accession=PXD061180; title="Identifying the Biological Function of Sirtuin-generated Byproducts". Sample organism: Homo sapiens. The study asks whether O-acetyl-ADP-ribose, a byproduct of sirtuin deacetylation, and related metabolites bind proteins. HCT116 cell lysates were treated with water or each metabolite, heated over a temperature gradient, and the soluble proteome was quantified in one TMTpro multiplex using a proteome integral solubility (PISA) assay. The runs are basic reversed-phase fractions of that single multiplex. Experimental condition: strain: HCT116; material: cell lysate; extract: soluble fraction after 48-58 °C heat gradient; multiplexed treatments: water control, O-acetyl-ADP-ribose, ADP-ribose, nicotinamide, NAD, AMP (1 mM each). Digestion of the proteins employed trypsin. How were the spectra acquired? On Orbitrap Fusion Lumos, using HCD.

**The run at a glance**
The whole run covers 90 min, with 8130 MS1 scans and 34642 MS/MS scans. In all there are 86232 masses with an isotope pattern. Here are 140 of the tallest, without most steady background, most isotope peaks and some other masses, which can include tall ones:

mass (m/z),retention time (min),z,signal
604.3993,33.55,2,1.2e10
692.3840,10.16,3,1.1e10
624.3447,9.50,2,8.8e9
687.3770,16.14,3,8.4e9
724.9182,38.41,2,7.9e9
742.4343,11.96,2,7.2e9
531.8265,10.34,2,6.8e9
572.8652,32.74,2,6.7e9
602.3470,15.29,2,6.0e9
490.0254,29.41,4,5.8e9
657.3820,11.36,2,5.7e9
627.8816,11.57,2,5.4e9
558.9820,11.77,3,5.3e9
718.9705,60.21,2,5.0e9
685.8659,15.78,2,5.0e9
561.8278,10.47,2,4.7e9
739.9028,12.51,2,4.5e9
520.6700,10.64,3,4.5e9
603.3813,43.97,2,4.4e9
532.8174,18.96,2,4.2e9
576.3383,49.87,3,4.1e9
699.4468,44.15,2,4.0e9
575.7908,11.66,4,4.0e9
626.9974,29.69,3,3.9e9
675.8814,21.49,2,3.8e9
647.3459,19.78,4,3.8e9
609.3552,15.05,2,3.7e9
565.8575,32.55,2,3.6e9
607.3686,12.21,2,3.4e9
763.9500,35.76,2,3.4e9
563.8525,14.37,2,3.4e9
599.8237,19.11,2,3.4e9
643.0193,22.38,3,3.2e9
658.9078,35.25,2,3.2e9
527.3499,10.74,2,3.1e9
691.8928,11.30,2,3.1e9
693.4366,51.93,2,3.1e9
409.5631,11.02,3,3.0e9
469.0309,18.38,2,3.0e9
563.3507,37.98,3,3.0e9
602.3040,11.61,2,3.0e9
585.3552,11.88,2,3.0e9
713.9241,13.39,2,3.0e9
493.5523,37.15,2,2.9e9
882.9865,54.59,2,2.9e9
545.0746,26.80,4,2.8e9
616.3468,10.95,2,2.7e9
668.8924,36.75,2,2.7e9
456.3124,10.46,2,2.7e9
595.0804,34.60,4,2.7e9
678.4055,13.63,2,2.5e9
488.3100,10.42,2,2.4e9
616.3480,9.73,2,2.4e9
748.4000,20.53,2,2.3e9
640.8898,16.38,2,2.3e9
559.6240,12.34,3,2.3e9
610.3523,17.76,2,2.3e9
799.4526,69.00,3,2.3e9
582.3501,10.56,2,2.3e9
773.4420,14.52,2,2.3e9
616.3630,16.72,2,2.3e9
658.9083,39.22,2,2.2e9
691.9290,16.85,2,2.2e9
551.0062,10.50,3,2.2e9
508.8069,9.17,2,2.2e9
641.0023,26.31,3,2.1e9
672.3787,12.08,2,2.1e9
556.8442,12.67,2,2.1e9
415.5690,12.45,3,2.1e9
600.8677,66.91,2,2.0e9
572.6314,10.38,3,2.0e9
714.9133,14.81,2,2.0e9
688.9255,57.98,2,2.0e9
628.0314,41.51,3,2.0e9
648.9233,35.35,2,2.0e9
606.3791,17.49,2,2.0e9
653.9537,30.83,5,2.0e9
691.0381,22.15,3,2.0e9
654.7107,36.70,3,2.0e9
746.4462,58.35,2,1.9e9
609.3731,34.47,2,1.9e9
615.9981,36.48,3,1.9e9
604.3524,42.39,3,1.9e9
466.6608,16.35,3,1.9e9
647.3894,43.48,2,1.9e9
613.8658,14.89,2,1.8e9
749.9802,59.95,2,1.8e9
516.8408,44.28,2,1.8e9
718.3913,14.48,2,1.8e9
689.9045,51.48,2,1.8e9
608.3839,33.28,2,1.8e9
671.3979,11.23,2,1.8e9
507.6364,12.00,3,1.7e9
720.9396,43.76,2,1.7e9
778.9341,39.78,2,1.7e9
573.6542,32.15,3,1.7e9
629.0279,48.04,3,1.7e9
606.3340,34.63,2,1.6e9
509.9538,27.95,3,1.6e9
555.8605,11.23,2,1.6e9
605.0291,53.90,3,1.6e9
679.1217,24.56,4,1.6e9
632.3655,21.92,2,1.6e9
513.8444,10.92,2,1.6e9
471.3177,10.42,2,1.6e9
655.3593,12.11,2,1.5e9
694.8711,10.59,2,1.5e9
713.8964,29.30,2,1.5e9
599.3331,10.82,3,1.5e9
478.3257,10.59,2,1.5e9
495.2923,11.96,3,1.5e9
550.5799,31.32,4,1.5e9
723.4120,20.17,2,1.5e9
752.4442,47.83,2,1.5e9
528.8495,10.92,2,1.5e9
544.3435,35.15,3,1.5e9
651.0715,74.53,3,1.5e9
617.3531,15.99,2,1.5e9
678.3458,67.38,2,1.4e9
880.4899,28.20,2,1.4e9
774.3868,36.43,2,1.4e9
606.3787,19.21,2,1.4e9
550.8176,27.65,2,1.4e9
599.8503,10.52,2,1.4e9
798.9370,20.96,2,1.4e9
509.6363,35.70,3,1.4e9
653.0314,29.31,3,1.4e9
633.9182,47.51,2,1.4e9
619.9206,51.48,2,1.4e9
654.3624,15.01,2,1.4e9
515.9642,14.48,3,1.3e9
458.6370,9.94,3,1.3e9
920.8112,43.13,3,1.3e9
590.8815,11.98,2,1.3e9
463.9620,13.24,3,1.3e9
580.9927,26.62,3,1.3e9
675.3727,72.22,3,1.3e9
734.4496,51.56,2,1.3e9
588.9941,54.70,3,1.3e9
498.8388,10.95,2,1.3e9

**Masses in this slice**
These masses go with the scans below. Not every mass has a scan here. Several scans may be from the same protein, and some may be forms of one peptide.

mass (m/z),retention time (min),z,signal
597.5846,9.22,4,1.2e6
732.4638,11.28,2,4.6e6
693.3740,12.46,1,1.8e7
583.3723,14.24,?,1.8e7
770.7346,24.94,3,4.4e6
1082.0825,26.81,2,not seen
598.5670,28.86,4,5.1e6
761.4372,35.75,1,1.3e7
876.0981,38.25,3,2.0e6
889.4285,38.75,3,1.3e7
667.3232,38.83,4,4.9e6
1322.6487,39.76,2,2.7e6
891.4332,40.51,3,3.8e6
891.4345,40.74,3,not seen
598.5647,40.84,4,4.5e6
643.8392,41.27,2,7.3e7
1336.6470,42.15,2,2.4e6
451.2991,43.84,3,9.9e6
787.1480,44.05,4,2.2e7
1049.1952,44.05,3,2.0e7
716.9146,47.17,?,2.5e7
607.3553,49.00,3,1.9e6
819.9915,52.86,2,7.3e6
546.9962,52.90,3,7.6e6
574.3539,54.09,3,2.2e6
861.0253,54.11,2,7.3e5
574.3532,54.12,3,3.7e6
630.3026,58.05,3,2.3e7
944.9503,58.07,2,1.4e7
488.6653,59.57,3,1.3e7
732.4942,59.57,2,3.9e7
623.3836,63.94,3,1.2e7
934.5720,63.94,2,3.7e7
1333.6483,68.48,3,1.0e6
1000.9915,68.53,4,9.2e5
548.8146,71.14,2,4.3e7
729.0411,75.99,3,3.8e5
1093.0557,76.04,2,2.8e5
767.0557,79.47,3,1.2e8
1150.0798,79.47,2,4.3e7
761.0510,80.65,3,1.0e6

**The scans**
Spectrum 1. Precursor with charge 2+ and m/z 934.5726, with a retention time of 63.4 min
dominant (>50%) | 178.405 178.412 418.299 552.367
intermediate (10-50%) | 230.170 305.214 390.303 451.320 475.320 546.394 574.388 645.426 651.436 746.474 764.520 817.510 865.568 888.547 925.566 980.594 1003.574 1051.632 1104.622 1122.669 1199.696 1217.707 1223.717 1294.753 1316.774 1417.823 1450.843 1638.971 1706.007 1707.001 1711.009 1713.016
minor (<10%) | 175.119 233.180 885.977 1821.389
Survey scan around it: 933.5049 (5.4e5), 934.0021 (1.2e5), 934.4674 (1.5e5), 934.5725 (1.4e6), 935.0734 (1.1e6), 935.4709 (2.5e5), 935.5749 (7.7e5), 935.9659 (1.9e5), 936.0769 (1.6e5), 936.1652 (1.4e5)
Peak identities:
y1 451.320
y2 552.367
y3 651.436
y4 764.520
y5 865.568
y6 980.594
y7 1051.632
y8 1122.669
y9 1223.717
y10 1294.753
y12 1450.843
b1 418.299
b2 475.320
b3 574.388
b4 645.426
b5 746.474
b6 817.510
b7 888.547
b8 1003.574
b9 1104.622
b10 1217.707
b11 1316.774
b12 1417.823
b10-H2O 1199.696
a1 390.303
a3 546.394
prec-H2O++ 925.566
whole tag 305.214
Leading candidate: (tmtpro)-IGVATAADTLVTK(tmtpro)
Estimated probability: 0.99
Runners-up: -

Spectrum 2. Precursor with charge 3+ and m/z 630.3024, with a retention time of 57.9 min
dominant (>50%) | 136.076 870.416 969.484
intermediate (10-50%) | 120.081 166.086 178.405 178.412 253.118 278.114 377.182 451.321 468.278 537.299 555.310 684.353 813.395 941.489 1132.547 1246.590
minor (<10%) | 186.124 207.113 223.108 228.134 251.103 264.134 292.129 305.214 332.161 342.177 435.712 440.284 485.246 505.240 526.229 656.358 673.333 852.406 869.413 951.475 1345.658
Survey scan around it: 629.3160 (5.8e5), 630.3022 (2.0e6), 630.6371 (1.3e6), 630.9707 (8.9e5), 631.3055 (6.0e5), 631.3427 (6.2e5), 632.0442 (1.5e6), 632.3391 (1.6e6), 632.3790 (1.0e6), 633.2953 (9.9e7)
Peak identities:
y1 166.086
y2 253.118
b1 468.278
b2 555.310
b3 684.353
b4 813.395
b5 870.416
b6 969.484
b7 1132.547
b8 1246.590
b9 1345.658
y4-H2O 526.229
b2-H2O 537.299
b5-H2O 852.406
b6-H2O 951.475
a1 440.284
a3 656.358
a6 941.489
internal YS-CO 223.108
internal VQ 228.134
internal YS 251.103
internal QY-CO 264.134
internal YN 278.114
internal QY 292.129
internal NVQ 342.177
internal VYN 377.182
internal YNVQ 505.240
imm. F 120.081
imm. Y 136.076
whole tag 305.214
Leading candidate: (tmtpro)-YSEEGVYNVQYSF
Estimated probability: 0.99
Runners-up: -

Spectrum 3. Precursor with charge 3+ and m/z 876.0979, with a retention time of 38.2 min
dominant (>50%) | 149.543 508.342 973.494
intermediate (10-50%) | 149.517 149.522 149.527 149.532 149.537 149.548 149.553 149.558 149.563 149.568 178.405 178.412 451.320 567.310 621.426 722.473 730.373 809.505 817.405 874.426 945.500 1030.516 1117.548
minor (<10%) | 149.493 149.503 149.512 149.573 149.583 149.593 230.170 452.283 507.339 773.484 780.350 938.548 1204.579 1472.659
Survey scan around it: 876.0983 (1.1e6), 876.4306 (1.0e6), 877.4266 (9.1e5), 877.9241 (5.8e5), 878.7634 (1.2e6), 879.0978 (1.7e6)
Peak identities:
y1 451.320
y2 508.342
y3 621.426
y4 722.473
y5 809.505
y6 938.548
b1 452.283
b2 567.310
b3 730.373
b4 817.405
b5 874.426
b6 973.494
b7 1030.516
b8 1117.548
b9 1204.579
b12 1472.659
a6 945.500
Leading candidate: (tmtpro)-FDYSGVGSSD(-h2o)GNSEESTLGK(tmtpro)
Estimated probability: 0.65
Runners-up: (tmtpro)-FDYSGVGSSDGNS(-h2o)EESTLGK(tmtpro), 0.10; (tmtpro)-FDYSGVGSS(-h2o)DGNSEESTLGK(tmtpro), 0.05; something unlisted, 0.20
Localization is not certain.

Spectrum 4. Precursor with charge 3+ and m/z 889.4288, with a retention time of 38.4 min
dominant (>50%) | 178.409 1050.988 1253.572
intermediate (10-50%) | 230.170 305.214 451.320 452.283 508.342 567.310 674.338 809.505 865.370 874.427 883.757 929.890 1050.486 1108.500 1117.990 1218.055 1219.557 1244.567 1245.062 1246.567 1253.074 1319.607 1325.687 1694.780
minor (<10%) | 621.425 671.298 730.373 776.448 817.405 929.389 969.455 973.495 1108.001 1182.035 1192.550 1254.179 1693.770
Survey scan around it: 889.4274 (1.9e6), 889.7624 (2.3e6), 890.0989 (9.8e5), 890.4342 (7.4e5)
Peak identities:
y1 451.320
y2 508.342
y3 621.425
y5 809.505
y10++ 674.338
y14 1693.770
y18++ 1050.486
y19++ 1108.001
b1 452.283
b2 567.310
b3 730.373
b4 817.405
b5 874.427
b6 973.495
b10 1319.607
prec-NH3+++ 883.757
whole tag 305.214
y18++ M+1 1050.988
y19++ M+1 1108.500
y14 M+1 1694.780
Leading candidate: (tmtpro)-FDYSGVGSSDGNSEESTLGK(tmtpro), carrying a sodium ion in place of a proton (+21.982 Da) at an undetermined site
Estimated probability: 0.90
Runners-up: -

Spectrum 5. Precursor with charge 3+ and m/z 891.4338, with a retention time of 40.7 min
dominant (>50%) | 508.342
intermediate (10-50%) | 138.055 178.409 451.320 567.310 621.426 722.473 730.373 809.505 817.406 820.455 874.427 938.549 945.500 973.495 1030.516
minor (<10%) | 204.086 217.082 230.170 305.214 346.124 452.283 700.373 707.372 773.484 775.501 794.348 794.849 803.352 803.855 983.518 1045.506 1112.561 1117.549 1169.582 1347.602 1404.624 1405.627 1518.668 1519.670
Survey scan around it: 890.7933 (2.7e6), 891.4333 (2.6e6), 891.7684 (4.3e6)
Against scan 4, the neutral mass is about 6.02 Da heavier. Shared peaks include that scan's b3, b4, b5, b6, y1, y2, y3 and y5.
Peak identities:
y1 451.320
y2 508.342
y3 621.426
y4 722.473
y5 809.505
y6 938.549
b1 452.283
b2 567.310
b3 730.373
b4 817.406
b5 874.427
b6 973.495
b7 1030.516
b8 1117.549
b10 1347.602
b11 1404.624
b12 1518.668
a6 945.500
internal SE 217.082
internal SEE 346.124
whole tag 305.214
b11 M+1 1405.627
b12 M+1 1519.670
Leading candidate: (tmtpro)-FDYSGVGSS(fo)DGNSEESTLGK(tmtpro)
Estimated probability: 0.85
Runners-up: something unlisted, 0.15

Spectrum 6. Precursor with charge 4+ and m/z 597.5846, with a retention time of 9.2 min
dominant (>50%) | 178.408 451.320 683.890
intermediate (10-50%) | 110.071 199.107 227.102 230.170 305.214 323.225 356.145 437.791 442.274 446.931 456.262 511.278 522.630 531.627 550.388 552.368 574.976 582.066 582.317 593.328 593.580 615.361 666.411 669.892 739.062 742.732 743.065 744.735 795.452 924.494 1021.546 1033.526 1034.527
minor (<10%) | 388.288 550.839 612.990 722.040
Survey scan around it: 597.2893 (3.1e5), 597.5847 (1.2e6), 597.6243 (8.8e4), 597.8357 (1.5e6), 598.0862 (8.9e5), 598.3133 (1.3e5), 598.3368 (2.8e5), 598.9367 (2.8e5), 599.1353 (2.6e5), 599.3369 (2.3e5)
Peak identities:
y1 451.320
y2 552.368
y3 666.411
y4 795.452
y5 924.494
y6 1021.546
y6++ 511.278
b1 442.274
b2++ 437.791
b4++ 550.839
b5++ 615.361
b6++ 683.890
b6+++ 456.262
b8+++ 531.627
prec-NH3++++ 593.328
internal PE-CO 199.107
internal PE 227.102
internal PEE 356.145
imm. H 110.071
whole tag 305.214
prec-NH3++++ M+1 593.580
Leading candidate: (tmtpro)-HK(tmtpro)PEEHPEENTK(tmtpro)
Estimated probability: 0.99
Runners-up: -

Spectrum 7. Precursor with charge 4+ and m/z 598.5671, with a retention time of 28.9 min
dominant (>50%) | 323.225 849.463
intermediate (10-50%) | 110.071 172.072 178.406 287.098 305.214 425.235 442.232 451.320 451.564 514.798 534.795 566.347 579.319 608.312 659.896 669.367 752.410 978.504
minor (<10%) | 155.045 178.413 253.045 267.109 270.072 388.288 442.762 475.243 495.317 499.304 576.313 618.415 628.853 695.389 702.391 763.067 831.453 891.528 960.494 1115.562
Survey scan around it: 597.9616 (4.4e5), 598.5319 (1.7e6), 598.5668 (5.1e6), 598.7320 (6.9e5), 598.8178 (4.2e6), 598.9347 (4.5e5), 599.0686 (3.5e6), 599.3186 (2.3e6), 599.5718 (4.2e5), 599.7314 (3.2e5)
Peak identities:
y1 451.320
y2 566.347
y3 695.389
y4 752.410
y5 849.463
y5++ 425.235
y6 978.504
y7 1115.562
y5-H2O 831.453
y6-H2O 960.494
internal HE 267.109
imm. H 110.071
whole tag 305.214
Leading candidate: (tmtpro)-NGDVC(cam)ISILHEPGEDK(tmtpro)
Estimated probability: 0.90
Runners-up: -

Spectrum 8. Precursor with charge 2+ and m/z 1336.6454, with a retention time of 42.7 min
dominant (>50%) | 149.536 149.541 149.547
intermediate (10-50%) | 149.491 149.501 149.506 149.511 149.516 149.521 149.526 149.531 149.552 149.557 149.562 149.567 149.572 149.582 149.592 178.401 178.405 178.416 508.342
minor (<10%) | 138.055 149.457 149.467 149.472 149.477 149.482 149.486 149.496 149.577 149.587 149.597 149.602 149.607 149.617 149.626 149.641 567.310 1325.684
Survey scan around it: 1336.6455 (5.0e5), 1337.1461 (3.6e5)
Peak identities:
y2 508.342
y10 1325.684
b2 567.310
Leading candidate: (tmtpro)-FDYS(fo)GVGSSDGNSEESTLGK(tmtpro)
Estimated probability: 0.15
Runners-up: (tmtpro)-FDYSGVGS(fo)SDGNSEESTLGK(tmtpro), 0.10; (tmtpro)-FDYSGVGSS(fo)DGNSEESTLGK(tmtpro), 0.10; something unlisted, 0.65
Localization is not certain.

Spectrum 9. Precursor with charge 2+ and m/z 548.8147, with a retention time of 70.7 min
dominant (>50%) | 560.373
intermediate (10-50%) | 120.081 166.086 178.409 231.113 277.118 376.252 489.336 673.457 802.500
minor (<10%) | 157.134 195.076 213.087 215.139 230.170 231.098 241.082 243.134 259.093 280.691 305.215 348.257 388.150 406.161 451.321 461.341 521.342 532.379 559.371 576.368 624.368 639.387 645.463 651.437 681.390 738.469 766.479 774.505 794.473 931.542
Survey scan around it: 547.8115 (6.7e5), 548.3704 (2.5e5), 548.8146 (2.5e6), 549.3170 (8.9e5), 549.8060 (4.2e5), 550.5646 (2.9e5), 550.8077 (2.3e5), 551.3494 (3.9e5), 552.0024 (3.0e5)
Peak identities:
y1 166.086
b1 376.252
b2 489.336
b3 560.373
b4 673.457
b5 802.500
b6 931.542
y2-H2O 277.118
y3-H2O 406.161
a1 348.257
a2 461.341
a3 532.379
a4 645.463
a5 774.505
internal IE-CO 215.139
internal EE-CO 231.098
internal EE-H2O 241.082
internal IE 243.134
internal EE 259.093
imm. F 120.081
whole tag 305.215
Leading candidate: (tmtpro)-ALAIEEF
Estimated probability: 0.99
Runners-up: -

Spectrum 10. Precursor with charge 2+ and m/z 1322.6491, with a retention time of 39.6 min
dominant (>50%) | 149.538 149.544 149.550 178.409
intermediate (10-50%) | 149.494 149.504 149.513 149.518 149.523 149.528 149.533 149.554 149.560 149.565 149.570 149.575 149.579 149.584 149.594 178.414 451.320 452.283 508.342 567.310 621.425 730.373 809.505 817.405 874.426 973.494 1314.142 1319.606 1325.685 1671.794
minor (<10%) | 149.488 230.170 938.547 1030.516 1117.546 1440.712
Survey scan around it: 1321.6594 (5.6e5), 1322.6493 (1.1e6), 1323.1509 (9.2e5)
Compared with scan 4, this peptide measures about 21.98 Da lighter. The peaks in common include that scan's b4, b5, b6, b10, y1, y2, y3 and y5. Moved by the same mass: that scan's y14 to 1671.794.
Peak identities:
y1 451.320
y2 508.342
y3 621.425
y5 809.505
y6 938.547
y10 1325.685
y11 1440.712
y14 1671.794
b1 452.283
b2 567.310
b3 730.373
b4 817.405
b5 874.426
b6 973.494
b7 1030.516
b8 1117.546
b10 1319.606
prec-NH3++ 1314.142
Leading candidate: (tmtpro)-FDYSGVGSSDGNSEESTLGK(tmtpro)
Estimated probability: 0.99
Runners-up: -

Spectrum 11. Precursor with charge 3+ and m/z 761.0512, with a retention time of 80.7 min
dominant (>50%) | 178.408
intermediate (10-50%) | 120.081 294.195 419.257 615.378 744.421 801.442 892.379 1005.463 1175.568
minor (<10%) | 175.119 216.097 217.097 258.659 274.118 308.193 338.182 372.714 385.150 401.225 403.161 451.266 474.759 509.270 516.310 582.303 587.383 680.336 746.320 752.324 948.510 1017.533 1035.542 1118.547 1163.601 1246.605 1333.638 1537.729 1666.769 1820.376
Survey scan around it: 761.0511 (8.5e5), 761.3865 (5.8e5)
Peak identities:
y1 175.119
y2 338.182
y3 451.266
y5 680.336
y7 892.379
y8 1005.463
y9 1118.547
y10 1175.568
y11 1246.605
y12 1333.638
y14 1537.729
y15 1666.769
b1 419.257
b2 516.310
b3 615.378
b4 744.421
b5 801.442
b6 948.510
b7 1035.542
b9 1163.601
b7-H2O 1017.533
a3 587.383
internal SAG 216.097
imm. F 120.081
Leading candidate: (tmtpro)-NPVEGFSAGLIDD(-h2o)NDLYR
Estimated probability: 0.45
Runners-up: (tmtpro)-NPVEGFSAGLID(-h2o)DNDLYR, 0.45
Localization is not certain.

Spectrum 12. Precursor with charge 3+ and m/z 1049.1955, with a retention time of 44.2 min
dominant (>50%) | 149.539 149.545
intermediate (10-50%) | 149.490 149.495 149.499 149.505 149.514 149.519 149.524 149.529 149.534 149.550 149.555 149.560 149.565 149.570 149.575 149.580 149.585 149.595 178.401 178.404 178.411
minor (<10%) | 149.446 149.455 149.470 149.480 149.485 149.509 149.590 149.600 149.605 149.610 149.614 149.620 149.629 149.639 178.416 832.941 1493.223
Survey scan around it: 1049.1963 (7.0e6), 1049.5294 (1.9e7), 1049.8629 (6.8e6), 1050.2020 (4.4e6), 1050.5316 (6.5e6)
Peak identities: none made
Leading candidate: (tmtpro)-INTAQEFDGSDSGARPDEAVSWGK(tmtpro)
Estimated probability: 0.55
Runners-up: something unlisted, 0.45

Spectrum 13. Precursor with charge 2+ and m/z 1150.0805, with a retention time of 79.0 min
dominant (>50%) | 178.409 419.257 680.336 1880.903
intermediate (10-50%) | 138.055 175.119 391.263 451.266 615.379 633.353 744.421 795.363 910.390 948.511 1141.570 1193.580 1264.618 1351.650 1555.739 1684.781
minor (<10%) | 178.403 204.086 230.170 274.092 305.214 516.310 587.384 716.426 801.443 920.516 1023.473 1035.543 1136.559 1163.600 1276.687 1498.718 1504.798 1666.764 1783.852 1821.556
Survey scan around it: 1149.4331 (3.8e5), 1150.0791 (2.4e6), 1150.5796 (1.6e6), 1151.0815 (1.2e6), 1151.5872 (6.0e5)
Peak identities:
y1 175.119
y3 451.266
y5 680.336
y6 795.363
y7 910.390
y8 1023.473
y9 1136.559
y10 1193.580
y11 1264.618
y12 1351.650
y13 1498.718
y14 1555.739
y15 1684.781
y16 1783.852
y17 1880.903
b1 419.257
b2 516.310
b3 615.379
b4 744.421
b5 801.443
b6 948.511
b7 1035.543
b9 1163.600
b10 1276.687
b12 1504.798
y15-H2O 1666.764
a1 391.263
a3 587.384
a4 716.426
a6 920.516
prec-NH3++ 1141.570
whole tag 305.214
Leading candidate: (tmtpro)-NPVEGFSAGLIDDNDLYR
Estimated probability: 0.99
Runners-up: -

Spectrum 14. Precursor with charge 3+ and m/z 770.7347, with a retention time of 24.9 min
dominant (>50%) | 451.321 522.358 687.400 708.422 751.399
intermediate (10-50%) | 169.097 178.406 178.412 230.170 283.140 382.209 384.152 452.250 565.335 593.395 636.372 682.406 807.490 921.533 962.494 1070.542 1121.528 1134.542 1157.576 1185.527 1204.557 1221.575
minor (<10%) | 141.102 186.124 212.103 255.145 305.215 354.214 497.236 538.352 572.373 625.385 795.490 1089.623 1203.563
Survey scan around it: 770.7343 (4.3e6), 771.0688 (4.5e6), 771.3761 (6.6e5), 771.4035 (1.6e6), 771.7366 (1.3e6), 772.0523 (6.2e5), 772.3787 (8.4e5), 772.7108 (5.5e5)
Peak identities:
y1 451.321
y2 522.358
y3 593.395
y4 708.422
y5 807.490
y6 921.533
y8 1089.623
b1 452.250
b2 565.335
b3 636.372
b4 751.399
b6 962.494
b8 1134.542
b9 1221.575
b3-CH4SO 572.373
b4-CH4SO 687.400
b8-CH4SO 1070.542
b9-CH4SO 1157.576
b9-H2O 1203.563
b9-NH3 1204.557
internal PA-CO 141.102
internal PA 169.097
internal PN 212.103
internal PAN 283.140
internal PANV 382.209
internal DPNG 384.152
internal PANVD 497.236
whole tag 305.215
Leading candidate: (tmtpro)-M(ox)LADPNGDSPANVDAAK(tmtpro)
Estimated probability: 0.99
Runners-up: -

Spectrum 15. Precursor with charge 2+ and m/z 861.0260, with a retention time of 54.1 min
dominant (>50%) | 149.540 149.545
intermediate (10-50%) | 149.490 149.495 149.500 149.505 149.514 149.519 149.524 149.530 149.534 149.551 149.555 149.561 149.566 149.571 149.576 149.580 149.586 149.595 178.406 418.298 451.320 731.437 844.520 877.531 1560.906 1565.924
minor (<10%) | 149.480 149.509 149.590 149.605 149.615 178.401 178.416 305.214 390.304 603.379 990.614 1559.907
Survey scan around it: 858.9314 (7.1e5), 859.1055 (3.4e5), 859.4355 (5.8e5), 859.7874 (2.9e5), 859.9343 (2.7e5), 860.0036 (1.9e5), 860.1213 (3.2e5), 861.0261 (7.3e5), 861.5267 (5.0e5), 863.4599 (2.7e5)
Peak identities:
y1 451.320
y5 877.531
y6 990.614
b1 418.298
b3 603.379
b4 731.437
b5 844.520
a1 390.304
whole tag 305.214
Leading candidate: (tmtpro)-INAQLPLTDK(tmtpro)
Estimated probability: 0.99
Runners-up: -

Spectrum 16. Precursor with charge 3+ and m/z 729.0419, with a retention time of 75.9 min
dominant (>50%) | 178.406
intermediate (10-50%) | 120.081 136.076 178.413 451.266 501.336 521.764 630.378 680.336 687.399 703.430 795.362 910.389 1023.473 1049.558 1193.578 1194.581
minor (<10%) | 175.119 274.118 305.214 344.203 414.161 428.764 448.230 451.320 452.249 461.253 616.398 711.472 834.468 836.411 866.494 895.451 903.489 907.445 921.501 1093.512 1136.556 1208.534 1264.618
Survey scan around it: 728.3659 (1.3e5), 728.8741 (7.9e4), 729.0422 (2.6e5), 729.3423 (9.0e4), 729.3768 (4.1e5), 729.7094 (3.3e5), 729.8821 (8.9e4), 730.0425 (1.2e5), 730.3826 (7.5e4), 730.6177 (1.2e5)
Compared with scan 13, the neutral mass is about 114.04 Da lighter. Shared peaks include scan 13's y3, y5, y6, y7, y8, y9, y10 and y11. Moved by the same mass: that scan's b3 to 501.336 (b2 here), b4 to 630.378 (b3 here), b5 to 687.399 (b4 here), b6 to 834.468 (b5 here), b7 to 921.501 (b6 here).
Peak identities:
y1 175.119
y3 451.266
y5 680.336
y6 795.362
y7 910.389
y8 1023.473
y9 1136.556
y10 1193.578
y11 1264.618
b2 501.336
b3 630.378
b4 687.399
b5 834.468
b6 921.501
b8 1049.558
b6-H2O 903.489
imm. F 120.081
imm. Y 136.076
whole tag 305.214
y10 M+1 1194.581
Leading candidate: (tmtpro)-PVEGFSAGLIDDNDLYR
Estimated probability: 0.99
Runners-up: -

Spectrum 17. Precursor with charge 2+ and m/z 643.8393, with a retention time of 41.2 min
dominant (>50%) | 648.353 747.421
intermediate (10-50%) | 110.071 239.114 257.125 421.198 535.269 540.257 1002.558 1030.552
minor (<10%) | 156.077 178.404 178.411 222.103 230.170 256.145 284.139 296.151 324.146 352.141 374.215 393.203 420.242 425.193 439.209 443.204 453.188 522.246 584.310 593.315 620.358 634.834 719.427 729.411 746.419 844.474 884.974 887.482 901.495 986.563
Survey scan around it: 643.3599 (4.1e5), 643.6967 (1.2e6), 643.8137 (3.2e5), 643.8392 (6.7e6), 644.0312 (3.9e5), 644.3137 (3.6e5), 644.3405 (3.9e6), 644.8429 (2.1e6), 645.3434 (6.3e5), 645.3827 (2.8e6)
Peak identities:
y2 257.125
y3 443.204
y4 540.257
b1 420.242
b2 535.269
b3 648.353
b4 747.421
b5 844.474
b6 1030.552
b7++ 584.310
y2-H2O 239.114
y3-H2O 425.193
y4-H2O 522.246
b4-H2O 729.411
a3 620.358
a4 719.427
a6 1002.558
prec-H2O++ 634.834
internal PW-CO 256.145
internal PW 284.139
internal WH-CO 296.151
internal WH 324.146
internal PWH 421.198
imm. H 110.071
Leading candidate: (tmtpro)-DDIVPWHT
Estimated probability: 0.99
Runners-up: -

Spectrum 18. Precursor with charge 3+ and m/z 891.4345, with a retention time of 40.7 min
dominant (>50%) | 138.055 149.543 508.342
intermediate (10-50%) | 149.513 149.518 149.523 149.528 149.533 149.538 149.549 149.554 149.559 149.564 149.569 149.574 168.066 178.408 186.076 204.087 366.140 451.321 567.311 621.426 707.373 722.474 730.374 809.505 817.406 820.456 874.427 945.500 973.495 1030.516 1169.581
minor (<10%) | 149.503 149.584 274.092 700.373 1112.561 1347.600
Peak identities:
y1 451.321
y2 508.342
y3 621.426
y4 722.474
y5 809.505
b2 567.311
b3 730.374
b4 817.406
b5 874.427
b6 973.495
b7 1030.516
b10 1347.600
a6 945.500
Leading candidate: (tmtpro)-FDYSGVGSS(fo)DGNSEESTLGK(tmtpro)
Estimated probability: 0.40
Runners-up: (tmtpro)-FDYSGVGS(fo)SDGNSEESTLGK(tmtpro), 0.40; (tmtpro)-FDYSGVGSSDGNS(fo)EESTLGK(tmtpro), 0.05
Localization is not certain.

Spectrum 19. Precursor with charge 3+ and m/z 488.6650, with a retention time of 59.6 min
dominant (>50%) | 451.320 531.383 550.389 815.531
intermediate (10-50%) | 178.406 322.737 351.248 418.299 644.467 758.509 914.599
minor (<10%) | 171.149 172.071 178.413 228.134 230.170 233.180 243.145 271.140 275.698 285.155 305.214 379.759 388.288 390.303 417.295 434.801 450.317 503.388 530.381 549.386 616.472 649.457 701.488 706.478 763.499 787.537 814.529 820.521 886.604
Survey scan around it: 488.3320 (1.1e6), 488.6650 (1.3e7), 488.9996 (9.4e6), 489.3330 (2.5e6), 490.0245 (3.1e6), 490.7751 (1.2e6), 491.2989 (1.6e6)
Peak identities:
y1 451.320
y2 550.389
y2++ 275.698
y3 649.457
y4 706.478
y5 763.499
y6 820.521
b1 418.299
b2 531.383
b3 644.467
b4 701.488
b5 758.509
b6 815.531
b7 914.599
a1 390.303
a2 503.388
a3 616.472
a6 787.537
a7 886.604
internal GGG 172.071
internal LGG 228.134
internal GGGV 271.140
internal LGGG 285.155
whole tag 305.214
Leading candidate: (tmtpro)-IILGGGVVK(tmtpro)
Estimated probability: 0.99
Runners-up: -

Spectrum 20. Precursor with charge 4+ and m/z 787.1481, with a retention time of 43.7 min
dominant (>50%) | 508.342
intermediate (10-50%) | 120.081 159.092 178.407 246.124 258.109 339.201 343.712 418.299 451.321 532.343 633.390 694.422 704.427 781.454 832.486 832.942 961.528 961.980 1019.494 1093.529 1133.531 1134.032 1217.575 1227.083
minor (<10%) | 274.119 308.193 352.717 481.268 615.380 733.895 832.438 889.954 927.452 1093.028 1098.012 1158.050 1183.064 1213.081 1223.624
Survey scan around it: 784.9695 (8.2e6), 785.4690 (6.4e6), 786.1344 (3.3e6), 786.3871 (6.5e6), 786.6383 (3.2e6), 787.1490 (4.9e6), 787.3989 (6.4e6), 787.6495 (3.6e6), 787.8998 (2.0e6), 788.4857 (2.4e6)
Peak identities:
y1 451.321
y2 508.342
y3 694.422
y4 781.454
y13++ 832.438
y14++ 889.954
y16++ 961.980
y17++ 1019.494
y18++ 1093.028
b1 418.299
b2 532.343
b3 633.390
b4 704.427
b5 832.486
b6 961.528
b8 1223.624
b15++ 927.452
b18++ 1098.012
b19++ 1133.531
b20++ 1183.064
y3-NH3++ 339.201
b3-H2O 615.380
b21-H2O++ 1217.575
internal SW-CO 246.124
internal QE 258.109
internal SW 274.119
imm. F 120.081
imm. W 159.092
y13++ M+1 832.942
y18++ M+1 1093.529
b19++ M+1 1134.032
Leading candidate: (tmtpro)-INTAQEFDGSDSGARPDEAVSWGK(tmtpro)
Estimated probability: 0.99
Runners-up: -

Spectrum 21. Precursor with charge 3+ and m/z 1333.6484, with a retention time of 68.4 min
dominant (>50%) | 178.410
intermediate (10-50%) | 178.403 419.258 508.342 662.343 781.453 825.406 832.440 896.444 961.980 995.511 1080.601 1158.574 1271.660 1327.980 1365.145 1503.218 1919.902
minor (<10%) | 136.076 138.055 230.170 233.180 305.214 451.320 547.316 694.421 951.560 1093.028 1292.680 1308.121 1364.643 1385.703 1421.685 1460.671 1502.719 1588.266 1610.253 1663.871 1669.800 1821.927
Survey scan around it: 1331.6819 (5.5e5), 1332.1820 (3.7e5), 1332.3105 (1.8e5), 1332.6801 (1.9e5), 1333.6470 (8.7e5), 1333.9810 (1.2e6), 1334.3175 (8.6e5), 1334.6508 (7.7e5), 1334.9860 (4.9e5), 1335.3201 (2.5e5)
Against scan 20, this peptide measures about 853.36 Da heavier. Shared peaks include scan 20's y1, y2, y3, y4, y13++, y16++ and y18++. Shifted by that mass: that scan's b1 to 1271.660 (b9 here), b2 to 1385.703 (b10 here).
Peak identities:
y1 451.320
y2 508.342
y3 694.421
y4 781.453
y6 951.560
y7 1080.601
y9 1292.680
y13 1663.871
y13++ 832.440
y16++ 961.980
y18++ 1093.028
y23++ 1364.643
y25++ 1502.719
b1 419.258
b3 547.316
b4 662.343
b5 825.406
b6 896.444
b7 995.511
b8 1158.574
b9 1271.660
b10 1385.703
prec-NH3+++ 1327.980
imm. Y 136.076
whole tag 305.214
y23++ M+1 1365.145
y25++ M+1 1503.218
Leading candidate: (tmtpro)-NGADYAVYINTAQEFDGSDSGARPDEAVSWGK(tmtpro)
Estimated probability: 0.99
Runners-up: -

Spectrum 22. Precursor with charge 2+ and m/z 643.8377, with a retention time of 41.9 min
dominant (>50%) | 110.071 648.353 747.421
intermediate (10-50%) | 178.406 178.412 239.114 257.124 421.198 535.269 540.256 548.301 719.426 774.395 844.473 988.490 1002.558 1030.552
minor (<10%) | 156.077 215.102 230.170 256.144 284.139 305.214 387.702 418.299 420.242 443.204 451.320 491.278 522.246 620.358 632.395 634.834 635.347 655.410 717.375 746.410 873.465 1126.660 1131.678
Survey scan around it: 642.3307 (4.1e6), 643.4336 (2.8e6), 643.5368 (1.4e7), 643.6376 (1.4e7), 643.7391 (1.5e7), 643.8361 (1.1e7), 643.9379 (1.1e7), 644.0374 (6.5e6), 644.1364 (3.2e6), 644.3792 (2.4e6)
Same precursor as scan 17. Shared peaks include scan 17's b2, b3, b4, b5, b6, y2, y3 and y4.
Peak identities:
y2 257.124
y3 443.204
y4 540.256
b1 420.242
b2 535.269
b3 648.353
b4 747.421
b5 844.473
b6 1030.552
y2-H2O 239.114
y4-H2O 522.246
a3 620.358
a4 719.426
a6 1002.558
prec-H2O++ 634.834
internal PW-CO 256.144
internal PW 284.139
internal PWH 421.198
imm. H 110.071
whole tag 305.214
Leading candidate: (tmtpro)-DDIVPWHT
Estimated probability: 0.99
Runners-up: -

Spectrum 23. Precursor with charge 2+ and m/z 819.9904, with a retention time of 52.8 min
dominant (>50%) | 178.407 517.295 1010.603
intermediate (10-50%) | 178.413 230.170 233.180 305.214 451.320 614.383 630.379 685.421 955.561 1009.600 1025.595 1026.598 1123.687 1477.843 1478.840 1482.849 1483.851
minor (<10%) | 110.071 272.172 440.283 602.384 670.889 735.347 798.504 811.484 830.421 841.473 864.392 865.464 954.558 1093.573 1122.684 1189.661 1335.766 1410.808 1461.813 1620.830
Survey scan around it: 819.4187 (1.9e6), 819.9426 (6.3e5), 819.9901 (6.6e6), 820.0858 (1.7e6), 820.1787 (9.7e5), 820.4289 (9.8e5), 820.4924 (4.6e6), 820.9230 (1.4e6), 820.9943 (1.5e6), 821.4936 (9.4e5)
Peak identities:
y1 451.320
y2 614.383
y3 685.421
y4 798.504
y6 1009.600
y7 1122.684
b2 517.295
b3 630.379
b5 841.473
b6 954.558
b7 1025.595
a3 602.384
whole tag 305.214
b6 M+1 955.561
Leading candidate: (tmtpro)-PDLPNLAYK(tmtpro)
Estimated probability: 0.99
Runners-up: -

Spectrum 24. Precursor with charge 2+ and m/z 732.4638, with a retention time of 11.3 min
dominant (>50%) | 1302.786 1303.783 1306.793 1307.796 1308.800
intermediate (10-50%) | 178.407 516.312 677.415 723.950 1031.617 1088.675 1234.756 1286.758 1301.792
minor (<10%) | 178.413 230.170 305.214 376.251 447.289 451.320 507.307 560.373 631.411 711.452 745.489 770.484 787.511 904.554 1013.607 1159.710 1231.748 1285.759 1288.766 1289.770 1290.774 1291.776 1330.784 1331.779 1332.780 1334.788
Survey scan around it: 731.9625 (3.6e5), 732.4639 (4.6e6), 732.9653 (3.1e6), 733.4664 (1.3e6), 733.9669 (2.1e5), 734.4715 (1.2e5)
Peak identities:
y1 451.320
y3 677.415
y5 904.554
y7 1088.675
b1 376.251
b2 447.289
b3 560.373
b4 631.411
b5 787.511
b7 1013.607
b7++ 507.307
b5-NH3 770.484
prec-NH3++ 723.950
whole tag 305.214
Leading candidate: (tmtpro)-AAIARPEK(tmtpro)
Estimated probability: 0.70
Runners-up: something unlisted, 0.30

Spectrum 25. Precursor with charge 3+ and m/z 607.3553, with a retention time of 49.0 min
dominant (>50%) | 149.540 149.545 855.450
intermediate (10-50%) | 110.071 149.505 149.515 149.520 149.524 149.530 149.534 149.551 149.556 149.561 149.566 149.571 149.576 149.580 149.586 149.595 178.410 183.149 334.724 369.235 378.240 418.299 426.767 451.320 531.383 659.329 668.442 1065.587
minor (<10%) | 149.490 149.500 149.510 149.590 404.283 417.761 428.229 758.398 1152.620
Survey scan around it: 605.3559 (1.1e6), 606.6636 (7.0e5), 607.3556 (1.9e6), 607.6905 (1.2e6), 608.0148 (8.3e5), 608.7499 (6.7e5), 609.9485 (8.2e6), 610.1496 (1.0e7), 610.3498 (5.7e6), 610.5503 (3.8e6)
Peak identities:
y5 659.329
y6 758.398
y7 855.450
y7++ 428.229
y9 1065.587
y10 1152.620
b1 418.299
b2 531.383
b3 668.442
b3++ 334.724
b4++ 378.240
b5++ 426.767
b4-H2O++ 369.235
b5-H2O++ 417.761
imm. H 110.071
Leading candidate: (tmtpro)-LLHSPIPVNC(cam)PIR
Estimated probability: 0.99
Runners-up: -

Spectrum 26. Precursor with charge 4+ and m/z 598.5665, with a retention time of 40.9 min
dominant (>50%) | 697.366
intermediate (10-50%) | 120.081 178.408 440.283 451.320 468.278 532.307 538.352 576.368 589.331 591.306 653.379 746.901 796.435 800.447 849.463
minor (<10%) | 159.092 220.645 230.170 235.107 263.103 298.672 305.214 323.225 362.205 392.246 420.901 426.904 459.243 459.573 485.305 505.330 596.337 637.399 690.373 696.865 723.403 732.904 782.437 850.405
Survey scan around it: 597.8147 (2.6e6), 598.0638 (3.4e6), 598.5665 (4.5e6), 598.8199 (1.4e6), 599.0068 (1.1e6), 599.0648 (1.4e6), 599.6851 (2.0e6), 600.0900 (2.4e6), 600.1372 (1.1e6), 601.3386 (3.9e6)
Peak identities:
y1 451.320
y5 849.463
b3 591.306
b4 690.373
b5 850.405
whole tag 305.214
Leading candidate: (tmtpro)-NGDVC(cam)ISILHEPGEDK(tmtpro)
Estimated probability: 0.90
Runners-up: -

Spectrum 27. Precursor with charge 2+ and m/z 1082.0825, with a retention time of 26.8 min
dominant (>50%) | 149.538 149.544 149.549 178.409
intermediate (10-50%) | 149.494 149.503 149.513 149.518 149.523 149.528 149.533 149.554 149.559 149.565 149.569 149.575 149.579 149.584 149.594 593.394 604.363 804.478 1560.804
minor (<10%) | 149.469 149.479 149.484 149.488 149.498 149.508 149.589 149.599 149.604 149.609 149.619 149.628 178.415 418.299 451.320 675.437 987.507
Compared with scan 14, this peptide measures about 147.03 Da lighter. The peaks in common include scan 14's y1 and y3. Moved by the same mass: that scan's b2 to 418.299 (b1 here), b4 to 604.363 (b3 here), b8 to 987.507 (b7 here).
Peak identities:
y1 451.320
y3 593.394
b1 418.299
b3 604.363
b7 987.507
Leading candidate: (tmtpro)-LADPNGDSPANVDAAK(tmtpro)
Estimated probability: 0.70
Runners-up: something unlisted, 0.30

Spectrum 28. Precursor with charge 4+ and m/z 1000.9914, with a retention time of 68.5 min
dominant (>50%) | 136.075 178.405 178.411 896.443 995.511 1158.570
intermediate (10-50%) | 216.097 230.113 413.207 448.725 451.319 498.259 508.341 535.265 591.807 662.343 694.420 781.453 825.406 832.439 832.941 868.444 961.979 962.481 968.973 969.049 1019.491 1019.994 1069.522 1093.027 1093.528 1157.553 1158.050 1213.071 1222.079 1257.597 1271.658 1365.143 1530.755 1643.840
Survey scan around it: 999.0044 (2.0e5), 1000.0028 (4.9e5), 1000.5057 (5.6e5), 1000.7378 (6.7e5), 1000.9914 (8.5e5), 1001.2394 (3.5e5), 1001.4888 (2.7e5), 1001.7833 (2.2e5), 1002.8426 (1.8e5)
Peak identities:
y1 451.319
y2 508.341
y3 694.420
y4 781.453
y13++ 832.439
y16++ 961.979
y17++ 1019.491
y18++ 1093.027
y19++ 1157.553
b4 662.343
b5 825.406
b6 896.443
b7 995.511
b8 1158.570
b9 1271.658
y20-NH3++ 1213.071
a6 868.444
internal NT 216.097
imm. Y 136.075
y13++ M+1 832.941
y16++ M+1 962.481
y17++ M+1 1019.994
y18++ M+1 1093.528
y19++ M+1 1158.050
Leading candidate: (tmtpro)-NGADYAVYINTAQEFDGSDSGARPDEAVSWGK(tmtpro) with an M+2 precursor
Estimated probability: 0.90
Runners-up: -

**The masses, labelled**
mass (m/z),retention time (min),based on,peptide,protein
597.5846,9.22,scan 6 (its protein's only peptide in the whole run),(tmtpro)-HK(tmtpro)PEEHPEENTK(tmtpro),PLEKHA5 (rests on one peptide)
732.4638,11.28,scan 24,(tmtpro)-AAIARPEK(tmtpro) (uncertain),"ABHD10, if the peptide is right"
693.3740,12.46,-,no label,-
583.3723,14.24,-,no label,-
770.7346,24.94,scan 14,(tmtpro)-M(ox)LADPNGDSPANVDAAK(tmtpro),UBE2G1
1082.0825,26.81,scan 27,(tmtpro)-LADPNGDSPANVDAAK(tmtpro) (uncertain),"UBE2G1, if the peptide is right"
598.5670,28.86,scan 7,(tmtpro)-NGDVC(cam)ISILHEPGEDK(tmtpro),UBE2G1
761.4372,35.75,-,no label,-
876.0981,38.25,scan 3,(tmtpro)-FDYSGVGSSD(-h2o)GNSEESTLGK(tmtpro) (site uncertain),ABHD10
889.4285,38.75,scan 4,(tmtpro)-FDYSGVGSSDGNSEESTLGK(tmtpro) + a sodium ion in place of a proton (+21.982 Da) (site open),ABHD10
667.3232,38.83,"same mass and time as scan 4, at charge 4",(tmtpro)-FDYSGVGSSDGNSEESTLGK(tmtpro) + a sodium ion in place of a proton (+21.982 Da) (site open),ABHD10
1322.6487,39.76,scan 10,(tmtpro)-FDYSGVGSSDGNSEESTLGK(tmtpro),ABHD10
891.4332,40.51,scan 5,(tmtpro)-FDYSGVGSS(fo)DGNSEESTLGK(tmtpro),ABHD10
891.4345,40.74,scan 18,(tmtpro)-FDYSGVGSS(fo)DGNSEESTLGK(tmtpro) (site uncertain),ABHD10
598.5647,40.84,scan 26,(tmtpro)-NGDVC(cam)ISILHEPGEDK(tmtpro),UBE2G1
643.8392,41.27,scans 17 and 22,(tmtpro)-DDIVPWHT,ABHD10
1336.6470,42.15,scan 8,(tmtpro)-FDYS(fo)GVGSSDGNSEESTLGK(tmtpro) (only a guess),"ABHD10, if the peptide is right"
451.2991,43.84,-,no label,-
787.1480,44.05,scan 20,(tmtpro)-INTAQEFDGSDSGARPDEAVSWGK(tmtpro),DHPS
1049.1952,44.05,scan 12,(tmtpro)-INTAQEFDGSDSGARPDEAVSWGK(tmtpro) (uncertain),"DHPS, if the peptide is right"
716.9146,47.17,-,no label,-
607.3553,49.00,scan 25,(tmtpro)-LLHSPIPVNC(cam)PIR,ABHD10
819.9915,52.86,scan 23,(tmtpro)-PDLPNLAYK(tmtpro),ABHD10
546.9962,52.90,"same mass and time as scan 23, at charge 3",(tmtpro)-PDLPNLAYK(tmtpro),ABHD10
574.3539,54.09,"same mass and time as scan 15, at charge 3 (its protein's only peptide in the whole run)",(tmtpro)-INAQLPLTDK(tmtpro),DCAKD (rests on one peptide)
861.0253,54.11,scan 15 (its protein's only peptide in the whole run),(tmtpro)-INAQLPLTDK(tmtpro),DCAKD (rests on one peptide)
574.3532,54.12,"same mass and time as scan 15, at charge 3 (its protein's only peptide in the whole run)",(tmtpro)-INAQLPLTDK(tmtpro),DCAKD (rests on one peptide)
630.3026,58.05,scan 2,(tmtpro)-YSEEGVYNVQYSF,ABHD10
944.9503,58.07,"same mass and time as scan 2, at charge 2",(tmtpro)-YSEEGVYNVQYSF,ABHD10
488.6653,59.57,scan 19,(tmtpro)-IILGGGVVK(tmtpro),DHPS
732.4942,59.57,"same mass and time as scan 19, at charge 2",(tmtpro)-IILGGGVVK(tmtpro),DHPS
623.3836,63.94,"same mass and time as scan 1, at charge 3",(tmtpro)-IGVATAADTLVTK(tmtpro),ABHD10
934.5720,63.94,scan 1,(tmtpro)-IGVATAADTLVTK(tmtpro),ABHD10
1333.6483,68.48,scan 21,(tmtpro)-NGADYAVYINTAQEFDGSDSGARPDEAVSWGK(tmtpro),DHPS
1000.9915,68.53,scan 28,(tmtpro)-NGADYAVYINTAQEFDGSDSGARPDEAVSWGK(tmtpro) with an M+2 precursor,DHPS
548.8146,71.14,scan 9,(tmtpro)-ALAIEEF,ABHD10
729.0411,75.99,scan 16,(tmtpro)-PVEGFSAGLIDDNDLYR,UBE2G1
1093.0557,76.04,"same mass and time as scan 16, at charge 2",(tmtpro)-PVEGFSAGLIDDNDLYR,UBE2G1
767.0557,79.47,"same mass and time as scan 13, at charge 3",(tmtpro)-NPVEGFSAGLIDDNDLYR,UBE2G1
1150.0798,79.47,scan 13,(tmtpro)-NPVEGFSAGLIDDNDLYR,UBE2G1
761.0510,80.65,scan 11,(tmtpro)-NPVEGFSAGLIDD(-h2o)NDLYR (site uncertain),UBE2G1

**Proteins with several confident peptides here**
- Scans 1, 2, 3, 4, 5, 9, 10, 17, 18, 22, 23 and 25: 7 peptides of Palmitoyl-protein thioesterase ABHD10, mitochondrial (ABHD10, Q9NUJ1). These scans cover residues 61-69, 93-99, 110-129, 173-185, 209-221, 230-242 and 249-256 of its 306 residues. Scans 8 and 24 may belong here too.
- Scans 7, 11, 13, 14, 16 and 26: 4 peptides of Ubiquitin-conjugating enzyme E2 G1 (UBE2G1, P62253). These scans cover residues 20-37, 86-101 and 127-143 of its 170 residues. Scan 27 may belong here too.
- Scans 19, 20, 21 and 28: 3 peptides of Deoxyhypusine synthase (DHPS, P49366). These scans cover residues 279-287 and 298-329 of its 369 residues. Scan 12 may belong here too.